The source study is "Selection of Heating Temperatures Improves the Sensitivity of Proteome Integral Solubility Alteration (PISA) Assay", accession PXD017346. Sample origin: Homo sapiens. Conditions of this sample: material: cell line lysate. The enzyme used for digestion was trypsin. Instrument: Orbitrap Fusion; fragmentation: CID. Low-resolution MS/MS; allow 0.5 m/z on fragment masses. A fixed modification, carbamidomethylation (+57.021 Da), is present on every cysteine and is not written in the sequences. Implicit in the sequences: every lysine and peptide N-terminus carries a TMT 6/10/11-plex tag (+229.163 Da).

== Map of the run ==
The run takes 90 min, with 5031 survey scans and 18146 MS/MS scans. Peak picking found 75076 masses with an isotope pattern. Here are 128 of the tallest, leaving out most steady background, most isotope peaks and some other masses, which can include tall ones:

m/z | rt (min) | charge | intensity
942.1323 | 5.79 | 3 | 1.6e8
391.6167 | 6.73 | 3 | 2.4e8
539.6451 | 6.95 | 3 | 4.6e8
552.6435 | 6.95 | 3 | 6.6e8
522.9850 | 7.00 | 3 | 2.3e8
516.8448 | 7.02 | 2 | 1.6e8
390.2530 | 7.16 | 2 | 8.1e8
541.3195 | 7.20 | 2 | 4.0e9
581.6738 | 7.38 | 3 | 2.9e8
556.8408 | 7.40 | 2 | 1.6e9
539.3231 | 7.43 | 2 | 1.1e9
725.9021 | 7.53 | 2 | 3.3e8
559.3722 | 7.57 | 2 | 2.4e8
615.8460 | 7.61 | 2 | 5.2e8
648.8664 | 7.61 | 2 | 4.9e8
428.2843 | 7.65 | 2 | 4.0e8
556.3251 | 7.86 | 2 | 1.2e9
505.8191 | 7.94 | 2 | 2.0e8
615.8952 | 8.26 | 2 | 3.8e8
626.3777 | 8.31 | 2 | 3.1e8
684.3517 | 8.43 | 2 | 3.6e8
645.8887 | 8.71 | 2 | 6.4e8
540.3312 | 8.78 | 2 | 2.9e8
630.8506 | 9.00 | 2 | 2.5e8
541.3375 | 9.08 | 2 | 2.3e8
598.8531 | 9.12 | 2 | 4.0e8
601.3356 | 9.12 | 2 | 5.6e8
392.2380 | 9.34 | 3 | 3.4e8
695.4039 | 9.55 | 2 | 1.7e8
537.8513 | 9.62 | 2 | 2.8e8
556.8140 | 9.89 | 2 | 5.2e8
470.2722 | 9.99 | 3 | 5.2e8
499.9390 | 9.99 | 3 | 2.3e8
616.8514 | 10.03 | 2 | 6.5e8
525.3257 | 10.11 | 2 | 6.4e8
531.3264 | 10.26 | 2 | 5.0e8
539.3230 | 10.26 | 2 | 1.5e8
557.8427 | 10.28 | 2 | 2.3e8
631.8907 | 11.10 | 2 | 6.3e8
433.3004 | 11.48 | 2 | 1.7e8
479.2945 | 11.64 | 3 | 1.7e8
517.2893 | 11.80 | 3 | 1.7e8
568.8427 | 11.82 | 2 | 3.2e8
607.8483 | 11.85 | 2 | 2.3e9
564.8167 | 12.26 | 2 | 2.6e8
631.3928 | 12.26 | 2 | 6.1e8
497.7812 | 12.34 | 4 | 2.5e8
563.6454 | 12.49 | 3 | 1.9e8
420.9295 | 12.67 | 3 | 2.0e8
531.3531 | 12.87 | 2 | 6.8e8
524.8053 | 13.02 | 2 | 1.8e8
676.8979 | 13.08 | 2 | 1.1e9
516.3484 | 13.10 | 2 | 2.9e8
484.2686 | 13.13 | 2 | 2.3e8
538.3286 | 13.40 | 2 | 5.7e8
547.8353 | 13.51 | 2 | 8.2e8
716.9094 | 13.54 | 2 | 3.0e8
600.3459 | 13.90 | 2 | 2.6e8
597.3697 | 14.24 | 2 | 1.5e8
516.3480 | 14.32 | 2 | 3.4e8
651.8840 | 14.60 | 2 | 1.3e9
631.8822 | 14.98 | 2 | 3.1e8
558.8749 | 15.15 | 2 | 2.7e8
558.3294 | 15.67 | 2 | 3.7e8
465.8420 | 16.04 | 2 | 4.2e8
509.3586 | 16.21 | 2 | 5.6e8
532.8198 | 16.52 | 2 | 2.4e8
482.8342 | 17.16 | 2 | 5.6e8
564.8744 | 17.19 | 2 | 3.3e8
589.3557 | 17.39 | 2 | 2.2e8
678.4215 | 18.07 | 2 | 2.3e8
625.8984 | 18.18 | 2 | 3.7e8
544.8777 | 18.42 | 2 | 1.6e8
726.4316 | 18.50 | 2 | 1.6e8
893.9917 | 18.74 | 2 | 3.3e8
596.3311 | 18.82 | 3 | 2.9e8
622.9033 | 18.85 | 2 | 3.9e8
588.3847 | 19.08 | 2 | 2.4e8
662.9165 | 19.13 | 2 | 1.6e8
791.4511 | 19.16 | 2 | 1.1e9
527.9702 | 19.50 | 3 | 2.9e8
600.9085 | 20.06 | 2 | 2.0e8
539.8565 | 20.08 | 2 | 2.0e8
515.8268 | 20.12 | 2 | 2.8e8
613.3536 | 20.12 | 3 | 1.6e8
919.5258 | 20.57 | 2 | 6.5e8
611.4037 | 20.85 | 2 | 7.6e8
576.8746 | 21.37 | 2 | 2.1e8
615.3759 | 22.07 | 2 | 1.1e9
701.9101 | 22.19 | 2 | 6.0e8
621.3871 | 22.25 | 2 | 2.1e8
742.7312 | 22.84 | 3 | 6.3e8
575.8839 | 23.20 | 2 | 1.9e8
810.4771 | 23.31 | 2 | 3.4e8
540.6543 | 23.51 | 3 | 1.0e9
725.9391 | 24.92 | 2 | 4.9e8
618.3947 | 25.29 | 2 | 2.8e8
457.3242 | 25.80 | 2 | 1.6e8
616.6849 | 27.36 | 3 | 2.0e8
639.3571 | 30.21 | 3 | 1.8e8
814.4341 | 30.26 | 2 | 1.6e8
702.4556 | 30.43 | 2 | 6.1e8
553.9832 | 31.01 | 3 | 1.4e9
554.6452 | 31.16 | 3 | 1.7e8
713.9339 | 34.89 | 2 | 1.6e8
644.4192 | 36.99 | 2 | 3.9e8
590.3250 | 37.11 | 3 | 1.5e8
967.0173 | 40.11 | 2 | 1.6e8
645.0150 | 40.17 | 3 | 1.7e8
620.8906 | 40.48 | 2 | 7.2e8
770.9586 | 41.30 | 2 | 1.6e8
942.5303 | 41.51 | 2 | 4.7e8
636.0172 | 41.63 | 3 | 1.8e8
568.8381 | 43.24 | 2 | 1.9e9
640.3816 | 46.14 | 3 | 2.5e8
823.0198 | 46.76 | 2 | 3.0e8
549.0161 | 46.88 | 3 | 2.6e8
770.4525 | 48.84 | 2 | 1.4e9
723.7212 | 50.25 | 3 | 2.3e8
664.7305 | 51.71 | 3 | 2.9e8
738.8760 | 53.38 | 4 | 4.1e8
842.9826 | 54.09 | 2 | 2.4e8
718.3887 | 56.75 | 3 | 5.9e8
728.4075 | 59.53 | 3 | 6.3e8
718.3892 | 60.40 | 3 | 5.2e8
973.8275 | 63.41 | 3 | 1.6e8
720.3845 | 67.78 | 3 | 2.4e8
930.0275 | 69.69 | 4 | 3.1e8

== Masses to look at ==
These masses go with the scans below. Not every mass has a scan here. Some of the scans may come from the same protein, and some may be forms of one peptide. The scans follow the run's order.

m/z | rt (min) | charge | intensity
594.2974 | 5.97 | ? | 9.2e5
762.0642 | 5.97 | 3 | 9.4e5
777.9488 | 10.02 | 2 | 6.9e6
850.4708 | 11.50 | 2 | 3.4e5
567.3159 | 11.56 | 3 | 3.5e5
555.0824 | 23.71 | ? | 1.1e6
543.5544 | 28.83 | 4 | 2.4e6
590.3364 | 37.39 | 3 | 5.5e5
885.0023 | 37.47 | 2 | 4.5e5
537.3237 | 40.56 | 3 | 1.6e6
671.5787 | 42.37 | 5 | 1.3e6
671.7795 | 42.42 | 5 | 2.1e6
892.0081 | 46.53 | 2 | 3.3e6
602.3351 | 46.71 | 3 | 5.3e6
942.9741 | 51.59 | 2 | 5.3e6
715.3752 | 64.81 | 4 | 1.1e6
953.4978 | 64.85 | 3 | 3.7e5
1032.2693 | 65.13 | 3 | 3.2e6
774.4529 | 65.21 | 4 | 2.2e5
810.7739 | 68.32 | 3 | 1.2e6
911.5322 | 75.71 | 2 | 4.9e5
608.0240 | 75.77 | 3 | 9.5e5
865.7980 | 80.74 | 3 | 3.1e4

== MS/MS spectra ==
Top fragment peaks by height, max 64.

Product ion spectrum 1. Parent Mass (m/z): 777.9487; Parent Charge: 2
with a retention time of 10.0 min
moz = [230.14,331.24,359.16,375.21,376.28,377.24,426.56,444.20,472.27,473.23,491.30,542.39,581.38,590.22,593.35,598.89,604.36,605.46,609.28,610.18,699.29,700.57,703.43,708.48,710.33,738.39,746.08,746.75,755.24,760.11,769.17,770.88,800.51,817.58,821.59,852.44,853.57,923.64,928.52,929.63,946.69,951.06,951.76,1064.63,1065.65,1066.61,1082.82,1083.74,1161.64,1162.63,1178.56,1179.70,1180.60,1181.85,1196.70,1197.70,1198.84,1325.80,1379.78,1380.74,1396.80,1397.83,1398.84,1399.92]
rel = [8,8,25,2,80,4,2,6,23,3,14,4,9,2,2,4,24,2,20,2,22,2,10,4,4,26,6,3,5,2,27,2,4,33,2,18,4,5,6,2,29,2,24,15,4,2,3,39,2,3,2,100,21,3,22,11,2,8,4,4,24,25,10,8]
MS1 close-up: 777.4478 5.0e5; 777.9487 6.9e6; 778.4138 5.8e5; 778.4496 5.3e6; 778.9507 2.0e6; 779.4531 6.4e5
Ranking:
* ELHENVLDK - very high
Source protein: 17S U2 SnRNP complex component HTATSF1 (HTATSF1, O43719)
Ions assigned: 1179.70 b(8) | 376.28 y(1) | 1083.74 y(7) | 817.58 y(5) | 946.69 y(6) | 769.17 precursor-H2O^2 | 738.39 b(4) | 359.16 b(1) | 604.36 y(3) | 472.27 b(2) | 1196.70 y(8) | 1180.60 b(8)+i | 609.28 b(3) | 852.44 b(5) | 1064.63 b(7) | 491.30 y(2) | 1197.70 y(8)+i | 703.43 y(4) | 581.38 a(3) | 331.24 a(1) | 444.20 a(2) | 928.52 y(6)-H2O | 598.89 y(8)^2 | 377.24 y(1)+i | 853.57 b(5)+i | 800.51 y(5)-NH3 | 710.33 a(4) | 542.39 y(7)^2 | 1162.63 b(8)-NH3 | 610.18 b(3)+i | 1161.64 b(8)-H2O | 929.63 y(6)-H2O+i | 605.46 y(3)+i

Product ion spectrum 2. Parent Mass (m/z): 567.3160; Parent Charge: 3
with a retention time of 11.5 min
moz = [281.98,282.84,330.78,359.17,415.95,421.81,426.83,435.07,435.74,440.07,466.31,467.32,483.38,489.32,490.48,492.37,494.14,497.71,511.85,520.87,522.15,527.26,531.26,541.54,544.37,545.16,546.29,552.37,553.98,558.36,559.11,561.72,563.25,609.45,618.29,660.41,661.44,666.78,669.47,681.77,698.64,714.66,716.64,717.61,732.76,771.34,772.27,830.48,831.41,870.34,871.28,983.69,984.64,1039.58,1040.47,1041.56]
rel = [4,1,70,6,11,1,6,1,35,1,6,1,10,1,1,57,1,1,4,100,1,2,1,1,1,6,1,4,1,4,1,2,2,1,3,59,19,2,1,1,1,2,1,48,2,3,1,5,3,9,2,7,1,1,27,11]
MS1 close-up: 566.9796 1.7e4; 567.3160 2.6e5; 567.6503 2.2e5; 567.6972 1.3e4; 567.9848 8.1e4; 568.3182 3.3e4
Ranking:
* GGSPGEGVLGPPPPPR - very high
Source protein: Integrator complex subunit 5 (INTS5, Q6P9B9)
Ions assigned: 520.87 b(10)^2 | 330.78 y(6)^2 | 660.41 y(6) | 492.37 b(9)^2 | 717.61 y(7) | 435.74 b(8)^2 | 1040.47 b(10) | 661.44 y(6)+i | 1041.56 b(10)+i | 415.95 y(8)^2 | 483.38 b(9)-H2O^2 | 870.34 b(8) | 983.69 b(9) | 359.17 y(7)^2 | 466.31 y(4) | 426.83 b(8)-H2O^2 | 830.48 y(8) | 511.85 b(10)-H2O^2 | 558.36 y(11)^2 | 831.41 y(8)+i | 771.34 b(7) | 563.25 y(5) | 871.28 b(8)+i | 467.32 y(4)+i | 984.64 b(9)+i | 772.27 b(7)+i

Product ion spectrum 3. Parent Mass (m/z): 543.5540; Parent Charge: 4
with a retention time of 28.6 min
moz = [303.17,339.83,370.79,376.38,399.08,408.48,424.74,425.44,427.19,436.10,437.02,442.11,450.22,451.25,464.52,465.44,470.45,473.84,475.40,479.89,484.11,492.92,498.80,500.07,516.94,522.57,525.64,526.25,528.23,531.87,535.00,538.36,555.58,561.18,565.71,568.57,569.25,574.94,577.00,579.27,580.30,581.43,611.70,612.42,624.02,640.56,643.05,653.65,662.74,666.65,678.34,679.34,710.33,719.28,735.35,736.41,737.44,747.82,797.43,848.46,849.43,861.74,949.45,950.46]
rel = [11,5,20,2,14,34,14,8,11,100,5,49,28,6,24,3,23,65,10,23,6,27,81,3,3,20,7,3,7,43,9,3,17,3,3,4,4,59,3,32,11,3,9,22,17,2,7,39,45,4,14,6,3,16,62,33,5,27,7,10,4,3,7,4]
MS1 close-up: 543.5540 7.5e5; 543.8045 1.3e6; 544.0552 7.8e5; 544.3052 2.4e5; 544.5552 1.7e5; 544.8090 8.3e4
Ranking:
* RFQPVHDLTIGVEFGAR - very high
Source protein: Ras-related protein Rab-2A (RAB2A, P61019) (or a close relative)
Ions assigned: 498.80 b(11)^3 | 735.35 y(7) | 574.94 b(13)^3 | 442.11 b(9)^3 | 662.74 b(9)^2 | 531.87 y(10)^2 or b(12)^3 | 408.48 b(8)^3 | 736.41 y(7)+i | 579.27 y(5) | 450.22 y(4) | 479.89 b(10)^3 | 624.02 b(14)^3 | 555.58 b(7)^2 | 719.28 b(10)^2 | 678.34 y(6) | 424.74 y(8)^2 | 303.17 y(3) | 580.30 y(5)+i | 848.46 y(8) | 475.40 y(9)^2 | 611.70 b(8)^2 | 949.45 y(9) | 679.34 y(6)+i | 451.25 y(4)+i | 950.46 y(9)+i | 849.43 y(8)+i | 561.18 y(5)-H2O

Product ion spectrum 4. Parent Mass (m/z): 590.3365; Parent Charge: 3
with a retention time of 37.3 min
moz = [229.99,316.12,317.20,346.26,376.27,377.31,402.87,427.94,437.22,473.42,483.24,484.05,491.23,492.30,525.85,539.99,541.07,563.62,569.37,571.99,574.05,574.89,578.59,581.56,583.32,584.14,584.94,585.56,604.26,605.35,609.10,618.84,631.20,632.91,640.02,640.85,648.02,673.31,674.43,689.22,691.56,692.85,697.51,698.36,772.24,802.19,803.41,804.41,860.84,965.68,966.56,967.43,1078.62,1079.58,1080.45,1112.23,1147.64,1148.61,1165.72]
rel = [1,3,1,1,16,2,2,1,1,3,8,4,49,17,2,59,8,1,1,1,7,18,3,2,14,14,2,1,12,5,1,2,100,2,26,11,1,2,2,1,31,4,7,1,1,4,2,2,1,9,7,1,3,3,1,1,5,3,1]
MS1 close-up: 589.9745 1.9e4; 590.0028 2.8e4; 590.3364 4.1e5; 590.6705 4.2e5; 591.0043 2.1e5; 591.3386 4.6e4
Ranking:
* VVCVDYISLDK - very high
Source protein: AT-rich interactive domain-containing protein 4B (ARID4B, Q4LE39)
Ions assigned: 631.20 b(9)-H2O^2 | 539.99 b(7)^2 | 491.23 y(2) | 691.56 y(4) | 640.02 b(9)^2 | 492.30 y(2)+i | 376.27 y(1) | 583.32 b(8)^2 | 604.26 y(3) | 965.68 b(6) | 483.24 b(6)^2 | 697.51 b(10)^2 | 966.56 b(6)+i | 605.35 y(3)+i | 1147.64 b(8)-H2O | 1148.61 b(8)-H2O+i | 1078.62 b(7) | 402.87 y(5)^2 | 673.31 y(4)-H2O | 377.31 y(1)+i

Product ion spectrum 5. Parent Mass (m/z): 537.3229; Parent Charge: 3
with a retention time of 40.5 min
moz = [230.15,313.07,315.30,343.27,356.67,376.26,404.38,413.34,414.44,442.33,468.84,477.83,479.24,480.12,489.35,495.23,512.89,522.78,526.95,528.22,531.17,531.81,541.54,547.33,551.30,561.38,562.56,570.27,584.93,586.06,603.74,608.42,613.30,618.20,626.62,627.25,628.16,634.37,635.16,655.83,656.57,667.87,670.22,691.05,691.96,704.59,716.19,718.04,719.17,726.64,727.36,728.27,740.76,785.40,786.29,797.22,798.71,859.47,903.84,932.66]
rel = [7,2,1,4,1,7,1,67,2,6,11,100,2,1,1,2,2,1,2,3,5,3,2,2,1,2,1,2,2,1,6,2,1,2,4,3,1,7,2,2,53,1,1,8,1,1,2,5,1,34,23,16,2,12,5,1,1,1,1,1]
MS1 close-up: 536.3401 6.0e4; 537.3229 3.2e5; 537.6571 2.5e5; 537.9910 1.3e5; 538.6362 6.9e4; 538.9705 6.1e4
Ranking: unknown

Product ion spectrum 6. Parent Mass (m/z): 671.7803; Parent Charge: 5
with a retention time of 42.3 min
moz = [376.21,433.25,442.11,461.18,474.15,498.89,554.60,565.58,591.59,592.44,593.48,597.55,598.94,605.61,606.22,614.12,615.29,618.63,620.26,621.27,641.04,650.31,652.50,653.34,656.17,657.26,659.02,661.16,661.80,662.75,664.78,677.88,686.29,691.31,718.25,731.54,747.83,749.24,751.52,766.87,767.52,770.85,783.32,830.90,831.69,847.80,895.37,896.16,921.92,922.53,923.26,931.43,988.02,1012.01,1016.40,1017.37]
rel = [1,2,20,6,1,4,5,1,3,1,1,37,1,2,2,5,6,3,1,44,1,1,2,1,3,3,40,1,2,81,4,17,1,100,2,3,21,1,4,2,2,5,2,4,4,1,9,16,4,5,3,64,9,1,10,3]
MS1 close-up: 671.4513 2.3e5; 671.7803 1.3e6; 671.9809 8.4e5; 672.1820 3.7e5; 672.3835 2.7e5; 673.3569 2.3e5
Ranking:
* LAVEQLQSHPEAQEALGPPLNIHYLK as its M+1 isotope - high
* LAVEQLQSHPEAQEALGPPLN[+0.9840]IHYLK - very low
Deamidation and a 13C precursor both add about 1 Da.
Source protein: Cytochrome c oxidase assembly factor 1 homolog (COA1, Q9GZY4)
Ions assigned for the first candidate: 691.31 y(10)^2 | 662.75 y(9)^2 | 931.43 b(15)^2 | 747.83 y(11)^2 | 1016.40 b(17)^2 or y(6) | 895.37 b(14)^2 | 830.90 b(13)^2 | 731.54 b(11)^2 | 652.50 y(3) | 653.34 y(3)+i

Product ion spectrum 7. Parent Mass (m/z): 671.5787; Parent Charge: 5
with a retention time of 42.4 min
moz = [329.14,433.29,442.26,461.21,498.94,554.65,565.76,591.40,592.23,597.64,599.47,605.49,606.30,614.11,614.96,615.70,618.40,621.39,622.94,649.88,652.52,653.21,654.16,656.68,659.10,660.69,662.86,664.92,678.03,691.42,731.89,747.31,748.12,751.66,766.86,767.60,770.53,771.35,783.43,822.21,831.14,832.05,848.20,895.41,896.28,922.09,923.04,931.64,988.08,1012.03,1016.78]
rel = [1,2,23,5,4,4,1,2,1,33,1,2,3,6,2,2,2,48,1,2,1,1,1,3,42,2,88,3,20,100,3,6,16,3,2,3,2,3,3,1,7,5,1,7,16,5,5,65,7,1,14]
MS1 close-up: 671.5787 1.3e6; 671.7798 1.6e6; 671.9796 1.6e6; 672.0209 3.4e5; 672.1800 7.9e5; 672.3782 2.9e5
Ranking:
* LAVEQLQSHPEAQEALGPPLNIHYLK - very high
Source protein: Cytochrome c oxidase assembly factor 1 homolog (COA1, Q9GZY4)
Ions assigned: 662.86 y(9)^2 | 442.26 b(6)^2 | 1016.78 y(6) | 831.14 b(13)^2 | 770.53 b(5) | 618.40 b(9)^2

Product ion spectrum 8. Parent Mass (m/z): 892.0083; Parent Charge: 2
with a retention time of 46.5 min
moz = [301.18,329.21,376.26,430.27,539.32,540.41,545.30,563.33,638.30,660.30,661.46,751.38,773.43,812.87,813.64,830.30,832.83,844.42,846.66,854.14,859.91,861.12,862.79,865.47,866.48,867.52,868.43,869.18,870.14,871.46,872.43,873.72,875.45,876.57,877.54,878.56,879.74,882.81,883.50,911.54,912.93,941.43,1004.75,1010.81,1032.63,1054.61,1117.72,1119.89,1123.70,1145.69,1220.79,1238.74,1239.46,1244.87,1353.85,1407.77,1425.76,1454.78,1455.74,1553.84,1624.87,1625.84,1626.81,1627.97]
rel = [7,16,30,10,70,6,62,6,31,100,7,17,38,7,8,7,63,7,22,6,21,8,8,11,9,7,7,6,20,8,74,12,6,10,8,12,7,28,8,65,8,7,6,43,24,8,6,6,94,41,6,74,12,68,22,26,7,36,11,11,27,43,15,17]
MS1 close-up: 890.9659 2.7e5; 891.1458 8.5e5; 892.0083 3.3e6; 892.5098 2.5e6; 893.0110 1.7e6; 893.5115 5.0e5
Ranking:
* VTDDLVCLVYK - very high
Source protein: Signal recognition particle 9 kDa protein (SRP9, P49458)
Ions assigned: 660.30 b(4) | 1123.70 y(7) | 872.43 b(6) | 1238.74 y(8) | 539.32 y(2) | 1244.87 b(9) | 911.54 y(5) | 545.30 b(3) | 1010.81 y(6) | 1145.69 b(8) | 773.43 b(5) | 1454.78 y(10) | 638.30 y(3) | 376.26 y(1) | 882.81 precursor-H2O^2 | 1407.77 b(10) | 1032.63 b(7) | 1353.85 y(9) | 751.38 y(4) | 329.21 b(1) | 1455.74 y(10)+i | 430.27 b(2) | 661.46 b(4)+i | 301.18 a(1) | 844.42 a(6) | 1220.79 y(8)-H2O | 1117.72 a(8) | 540.41 y(2)+i

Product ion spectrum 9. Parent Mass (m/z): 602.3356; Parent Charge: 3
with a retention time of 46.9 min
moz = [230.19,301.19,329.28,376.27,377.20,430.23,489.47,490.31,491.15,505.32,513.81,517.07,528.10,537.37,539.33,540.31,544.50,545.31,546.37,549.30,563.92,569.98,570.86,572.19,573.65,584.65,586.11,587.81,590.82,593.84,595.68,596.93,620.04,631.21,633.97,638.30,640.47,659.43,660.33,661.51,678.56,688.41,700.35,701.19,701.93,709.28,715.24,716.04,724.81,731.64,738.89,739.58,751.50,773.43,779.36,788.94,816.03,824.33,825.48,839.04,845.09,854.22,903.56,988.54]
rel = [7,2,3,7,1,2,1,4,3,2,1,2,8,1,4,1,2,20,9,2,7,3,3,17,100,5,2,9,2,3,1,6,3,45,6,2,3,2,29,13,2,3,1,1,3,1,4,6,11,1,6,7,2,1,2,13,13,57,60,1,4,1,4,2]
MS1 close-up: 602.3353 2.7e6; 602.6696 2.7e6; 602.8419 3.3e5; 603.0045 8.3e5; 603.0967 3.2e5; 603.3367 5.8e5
Ranking: unidentified

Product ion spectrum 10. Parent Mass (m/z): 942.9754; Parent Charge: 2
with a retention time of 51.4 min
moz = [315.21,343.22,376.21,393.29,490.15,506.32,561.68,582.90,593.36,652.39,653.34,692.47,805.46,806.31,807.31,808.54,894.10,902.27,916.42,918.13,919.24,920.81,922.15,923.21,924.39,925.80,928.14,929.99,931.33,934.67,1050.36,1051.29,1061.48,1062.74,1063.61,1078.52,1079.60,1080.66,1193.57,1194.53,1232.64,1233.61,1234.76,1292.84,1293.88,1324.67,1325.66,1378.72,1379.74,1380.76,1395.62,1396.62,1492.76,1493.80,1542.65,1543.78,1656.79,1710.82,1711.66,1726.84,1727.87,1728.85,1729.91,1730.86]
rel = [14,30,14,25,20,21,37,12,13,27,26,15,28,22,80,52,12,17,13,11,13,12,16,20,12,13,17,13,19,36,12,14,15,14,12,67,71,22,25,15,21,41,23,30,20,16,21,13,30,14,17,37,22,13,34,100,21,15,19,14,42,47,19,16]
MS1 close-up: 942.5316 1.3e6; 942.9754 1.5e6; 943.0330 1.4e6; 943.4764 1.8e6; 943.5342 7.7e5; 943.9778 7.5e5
Ranking:
* IFAMDENLSSIMER - very high
Source protein: Ubiquitin carboxyl-terminal hydrolase 15 (USP15, Q9Y4E8)
Ions assigned: 807.31 b(5) | 1078.52 y(9) | 1233.61 b(9)-NH3 | 1542.65 y(13) | 343.22 b(1) | 1193.57 y(10) | 1234.76 b(9)-NH3+i | 1232.64 b(9)-H2O | 1711.66 b(13)+i | 1395.62 y(12) | 1324.67 y(11) | 1194.53 y(10)+i | 692.47 b(4) | 1710.82 b(13) | 1061.48 y(9)-NH3 | 315.21 a(1) | 1050.36 b(7)

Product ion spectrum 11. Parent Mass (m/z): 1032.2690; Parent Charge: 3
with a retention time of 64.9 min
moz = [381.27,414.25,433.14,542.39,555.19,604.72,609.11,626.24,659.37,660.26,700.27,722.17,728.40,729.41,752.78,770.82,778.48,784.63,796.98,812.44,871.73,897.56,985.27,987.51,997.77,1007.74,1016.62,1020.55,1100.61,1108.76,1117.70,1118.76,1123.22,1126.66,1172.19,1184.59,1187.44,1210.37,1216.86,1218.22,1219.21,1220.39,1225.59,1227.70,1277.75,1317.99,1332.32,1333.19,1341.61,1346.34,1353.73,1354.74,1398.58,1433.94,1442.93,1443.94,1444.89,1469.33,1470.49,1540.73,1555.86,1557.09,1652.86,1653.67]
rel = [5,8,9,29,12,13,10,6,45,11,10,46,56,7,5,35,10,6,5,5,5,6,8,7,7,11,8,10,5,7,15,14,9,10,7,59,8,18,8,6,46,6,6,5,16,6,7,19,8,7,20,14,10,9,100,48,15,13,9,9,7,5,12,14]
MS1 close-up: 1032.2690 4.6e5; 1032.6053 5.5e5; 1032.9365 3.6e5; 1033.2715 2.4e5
Ranking:
* ALQWPSLTVQWLPEVTKPEGK - very high
Source protein: Histone-binding protein RBBP7 (RBBP7, Q16576)
Ions assigned: 1442.93 y(9) | 1184.59 y(17)^2 | 728.40 b(4) | 1443.94 y(9)+i | 722.17 y(9)^2 | 659.37 y(4) | 770.82 b(11)^2 | 542.39 b(3) | 1353.73 b(10) | 1117.70 y(6) | 1653.67 b(12)+i | 1354.74 b(10)+i | 1652.86 b(12) | 660.26 y(4)+i | 1126.66 b(8) | 609.11 y(7)^2 | 778.48 y(10)^2 | 433.14 y(2) | 414.25 b(2) | 985.27 y(13)^2 | 1341.61 y(19)^2 | 1216.86 y(7) | 1016.62 y(5) | 1108.76 b(8)-H2O | 729.41 b(4)+i | 1555.86 y(10) | 1225.59 b(9) | 1100.61 y(6)-NH3 | 871.73 y(11)^2

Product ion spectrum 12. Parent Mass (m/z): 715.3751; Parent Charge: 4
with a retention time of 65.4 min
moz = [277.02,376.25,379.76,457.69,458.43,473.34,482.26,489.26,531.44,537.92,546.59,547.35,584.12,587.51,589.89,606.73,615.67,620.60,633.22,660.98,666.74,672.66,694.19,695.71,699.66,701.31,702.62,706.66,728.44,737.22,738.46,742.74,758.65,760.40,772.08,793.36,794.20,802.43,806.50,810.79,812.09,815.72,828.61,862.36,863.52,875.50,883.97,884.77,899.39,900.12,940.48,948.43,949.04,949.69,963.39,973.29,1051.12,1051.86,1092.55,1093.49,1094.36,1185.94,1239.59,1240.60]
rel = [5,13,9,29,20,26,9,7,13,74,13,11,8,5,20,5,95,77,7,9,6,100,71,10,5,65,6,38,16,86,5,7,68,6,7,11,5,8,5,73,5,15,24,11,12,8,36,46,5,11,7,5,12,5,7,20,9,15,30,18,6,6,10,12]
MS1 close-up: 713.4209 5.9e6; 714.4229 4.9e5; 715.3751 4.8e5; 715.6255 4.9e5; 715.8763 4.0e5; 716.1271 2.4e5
Ranking:
* DIEQFTEFFENPAFRPDGLK - very high
Source protein: Elongator complex protein 3 (ELP3, Q9H9T3)
Ions assigned: 672.66 y(10)^2 | 615.67 y(9)^2 | 737.22 y(11)^2 | 620.60 b(8)^2 | 810.79 y(12)^2 | 694.19 b(9)^2 | 758.65 y(5) or b(10)^2 | 883.97 y(13)^2 | 1092.55 b(7) | 973.29 b(14)^2 | 589.89 y(13)^3 | 458.43 b(2) | 1093.49 b(7)+i | 815.72 b(11)^2 | 531.44 y(7)^2 | 546.59 y(3) | 376.25 y(1) | 862.36 b(5) | 1239.59 b(8) | 1051.12 b(15)^2 | 666.74 y(15)^3 | 1185.94 b(18)^2 | 587.51 b(3) | 806.50 b(11)-H2O^2

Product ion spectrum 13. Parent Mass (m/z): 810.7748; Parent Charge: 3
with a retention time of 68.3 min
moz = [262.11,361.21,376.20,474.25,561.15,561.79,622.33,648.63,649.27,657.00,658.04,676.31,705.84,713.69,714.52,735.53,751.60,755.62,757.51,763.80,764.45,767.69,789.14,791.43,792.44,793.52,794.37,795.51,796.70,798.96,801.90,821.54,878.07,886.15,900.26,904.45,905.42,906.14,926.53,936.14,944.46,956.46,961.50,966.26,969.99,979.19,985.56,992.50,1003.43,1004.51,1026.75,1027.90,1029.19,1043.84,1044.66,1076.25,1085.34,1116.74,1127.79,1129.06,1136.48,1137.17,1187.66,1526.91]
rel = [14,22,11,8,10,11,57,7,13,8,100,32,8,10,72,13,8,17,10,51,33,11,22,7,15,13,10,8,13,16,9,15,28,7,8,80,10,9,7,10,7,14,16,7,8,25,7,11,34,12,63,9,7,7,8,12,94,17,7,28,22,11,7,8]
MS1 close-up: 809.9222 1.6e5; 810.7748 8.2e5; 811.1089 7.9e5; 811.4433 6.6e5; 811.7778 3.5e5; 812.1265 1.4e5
Ranking:
* TPESFLGPNAALVDLDSLVSR - very high
Source protein: Epsin-1 (EPN1, Q9Y6I3)
Ions assigned: 658.04 b(11)^2 | 1085.34 b(19)^2 | 904.45 y(8) or b(6) | 714.52 b(12)^2 | 1026.75 b(18)-H2O^2 | 622.33 b(10)^2 | 763.80 y(15)^2 or b(13)^2 | 1003.43 y(9) | 676.31 y(6) | 878.07 b(15)^2 | 1129.06 b(20)^2 | 979.19 b(17)^2 | 361.21 y(3) | 961.50 b(7) | 821.54 b(14)^2 | 262.11 y(2) | 735.53 y(14)^2 | 1004.51 y(9)+i | 1076.25 b(19)-H2O^2 | 1526.91 y(15) or b(13) | 969.99 b(17)-H2O^2 | 474.25 y(4) | 1187.66 y(11) | 791.43 b(5) | 985.56 y(9)-H2O | 926.53 b(16)-H2O^2 | 944.46 b(7)-NH3

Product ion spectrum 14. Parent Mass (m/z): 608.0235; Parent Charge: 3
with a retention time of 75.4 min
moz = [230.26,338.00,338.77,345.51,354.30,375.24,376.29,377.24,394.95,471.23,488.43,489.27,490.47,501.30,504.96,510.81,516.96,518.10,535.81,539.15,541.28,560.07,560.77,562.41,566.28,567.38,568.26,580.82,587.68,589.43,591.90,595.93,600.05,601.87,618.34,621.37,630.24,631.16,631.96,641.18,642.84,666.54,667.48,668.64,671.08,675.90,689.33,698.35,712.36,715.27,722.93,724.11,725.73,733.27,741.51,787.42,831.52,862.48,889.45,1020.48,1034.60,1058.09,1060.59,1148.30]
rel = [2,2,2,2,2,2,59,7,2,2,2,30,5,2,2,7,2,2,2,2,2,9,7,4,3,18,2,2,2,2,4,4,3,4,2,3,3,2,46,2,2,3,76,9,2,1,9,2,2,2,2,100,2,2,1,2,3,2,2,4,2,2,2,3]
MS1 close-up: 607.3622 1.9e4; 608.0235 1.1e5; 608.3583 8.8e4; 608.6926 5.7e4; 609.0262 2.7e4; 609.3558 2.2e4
Ranking:
* AAEFLQMLEAIK - very high
Source protein: Zinc finger protein 131 (ZNF131, P52739)
Ions assigned: 724.11 b(11)^2 | 667.48 b(10)^2 | 376.29 y(1) | 631.96 b(9)^2 | 489.27 y(2) | 567.38 b(8)^2 | 560.07 y(3) | 689.33 y(4) | 510.81 b(7)^2 | 377.24 y(1)+i | 1020.48 b(7) | 630.24 b(4)-H2O | 471.23 y(2)-H2O

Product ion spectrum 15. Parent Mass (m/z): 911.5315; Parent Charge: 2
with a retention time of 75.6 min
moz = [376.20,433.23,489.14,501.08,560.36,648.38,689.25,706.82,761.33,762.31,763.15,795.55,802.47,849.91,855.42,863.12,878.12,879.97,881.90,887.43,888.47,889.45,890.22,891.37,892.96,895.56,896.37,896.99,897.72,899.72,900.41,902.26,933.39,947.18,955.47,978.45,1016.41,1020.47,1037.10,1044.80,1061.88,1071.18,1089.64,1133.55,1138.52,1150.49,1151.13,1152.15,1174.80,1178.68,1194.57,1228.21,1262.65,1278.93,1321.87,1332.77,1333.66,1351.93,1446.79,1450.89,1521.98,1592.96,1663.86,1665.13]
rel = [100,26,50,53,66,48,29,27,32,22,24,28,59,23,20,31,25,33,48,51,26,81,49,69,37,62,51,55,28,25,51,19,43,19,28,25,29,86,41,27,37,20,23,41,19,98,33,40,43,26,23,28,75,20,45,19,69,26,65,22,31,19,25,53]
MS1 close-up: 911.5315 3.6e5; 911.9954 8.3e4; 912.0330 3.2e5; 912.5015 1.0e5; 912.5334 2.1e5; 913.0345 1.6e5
The same neutral mass as scan 14, at another charge and at about the same time. The peaks in common include scan 14's b(7), y(1), y(3) and y(4).
Ranking:
* AAEFLQMLEAIK - very high
Source protein: Zinc finger protein 131 (ZNF131, P52739)
Ions assigned: 376.20 y(1) | 1020.47 b(7) | 889.45 b(6) | 1262.65 b(9) | 1333.66 b(10) | 560.36 y(3) | 1446.79 b(11) | 802.47 y(5) | 648.38 b(4) | 1321.87 y(9) | 933.39 y(6) | 1174.80 y(8) | 1133.55 b(8) | 761.33 b(5) | 1521.98 y(11) | 689.25 y(4) | 1450.89 y(10) | 902.26 precursor-H2O^2

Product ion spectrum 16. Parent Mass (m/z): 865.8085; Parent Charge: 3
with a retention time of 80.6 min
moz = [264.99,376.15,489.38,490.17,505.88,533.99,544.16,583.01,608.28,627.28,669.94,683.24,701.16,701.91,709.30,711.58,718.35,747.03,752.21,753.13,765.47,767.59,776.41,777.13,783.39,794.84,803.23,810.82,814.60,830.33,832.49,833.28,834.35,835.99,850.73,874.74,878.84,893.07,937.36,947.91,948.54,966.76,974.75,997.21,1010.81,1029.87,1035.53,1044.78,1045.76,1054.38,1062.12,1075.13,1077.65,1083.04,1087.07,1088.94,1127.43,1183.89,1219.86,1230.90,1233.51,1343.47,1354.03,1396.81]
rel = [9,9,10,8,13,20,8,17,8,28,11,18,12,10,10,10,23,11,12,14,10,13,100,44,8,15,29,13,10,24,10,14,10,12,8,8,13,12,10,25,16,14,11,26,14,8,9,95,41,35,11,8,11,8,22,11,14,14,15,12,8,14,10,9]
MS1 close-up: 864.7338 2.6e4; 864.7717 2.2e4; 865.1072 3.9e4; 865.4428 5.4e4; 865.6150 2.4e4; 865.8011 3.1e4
Ranking:
* IVFENPDPSDGFVLIPDLK, carrying a sodium ion in place of a proton (+21.982 Da) at an undetermined site - high
Source protein: m7GpppX diphosphatase (DCPS, Q96C86)
Ions assigned: 776.41 y(12)^2 | 1044.78 b(7) or b(17)-H2O^2 | 1054.38 b(17)^2 | 947.91 b(15)^2 | 718.35 b(4) | 1127.43 y(18)^2 | 1230.90 y(9) | 1077.65 y(17)^2 | 489.38 y(2) | 814.60 y(5) | 832.49 b(5) | 376.15 y(1)

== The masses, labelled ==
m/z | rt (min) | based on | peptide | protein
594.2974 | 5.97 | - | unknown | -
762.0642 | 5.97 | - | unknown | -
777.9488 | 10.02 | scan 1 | ELHENVLDK | HTATSF1
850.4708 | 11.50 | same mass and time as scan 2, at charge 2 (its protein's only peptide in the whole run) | GGSPGEGVLGPPPPPR | INTS5 (rests on one peptide)
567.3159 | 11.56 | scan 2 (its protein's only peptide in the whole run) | GGSPGEGVLGPPPPPR | INTS5 (rests on one peptide)
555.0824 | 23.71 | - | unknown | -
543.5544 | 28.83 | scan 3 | RFQPVHDLTIGVEFGAR | RAB2A (or a close relative)
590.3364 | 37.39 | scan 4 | VVCVDYISLDK | ARID4B
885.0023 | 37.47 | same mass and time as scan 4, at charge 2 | VVCVDYISLDK | ARID4B
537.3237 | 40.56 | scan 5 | unknown | -
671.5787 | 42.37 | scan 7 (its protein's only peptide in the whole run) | LAVEQLQSHPEAQEALGPPLNIHYLK | COA1 (rests on one peptide)
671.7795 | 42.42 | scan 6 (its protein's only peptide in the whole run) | LAVEQLQSHPEAQEALGPPLNIHYLK as its M+1 isotope | COA1 (rests on one peptide)
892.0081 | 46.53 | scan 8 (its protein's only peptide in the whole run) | VTDDLVCLVYK | SRP9 (rests on one peptide)
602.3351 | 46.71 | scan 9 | unknown | -
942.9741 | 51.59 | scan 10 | IFAMDENLSSIMER | USP15
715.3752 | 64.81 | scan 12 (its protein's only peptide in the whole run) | DIEQFTEFFENPAFRPDGLK | ELP3 (rests on one peptide)
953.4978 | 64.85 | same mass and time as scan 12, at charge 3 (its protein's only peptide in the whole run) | DIEQFTEFFENPAFRPDGLK | ELP3 (rests on one peptide)
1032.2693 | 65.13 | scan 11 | ALQWPSLTVQWLPEVTKPEGK | RBBP7
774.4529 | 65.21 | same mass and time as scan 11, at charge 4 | ALQWPSLTVQWLPEVTKPEGK | RBBP7
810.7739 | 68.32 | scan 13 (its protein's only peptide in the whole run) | TPESFLGPNAALVDLDSLVSR | EPN1 (rests on one peptide)
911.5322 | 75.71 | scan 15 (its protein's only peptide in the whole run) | AAEFLQMLEAIK | ZNF131 (rests on one peptide)
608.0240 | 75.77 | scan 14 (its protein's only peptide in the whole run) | AAEFLQMLEAIK | ZNF131 (rests on one peptide)
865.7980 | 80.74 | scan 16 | IVFENPDPSDGFVLIPDLK with a sodium ion in place of a proton (+21.982 Da) (unlocalised) | DCPS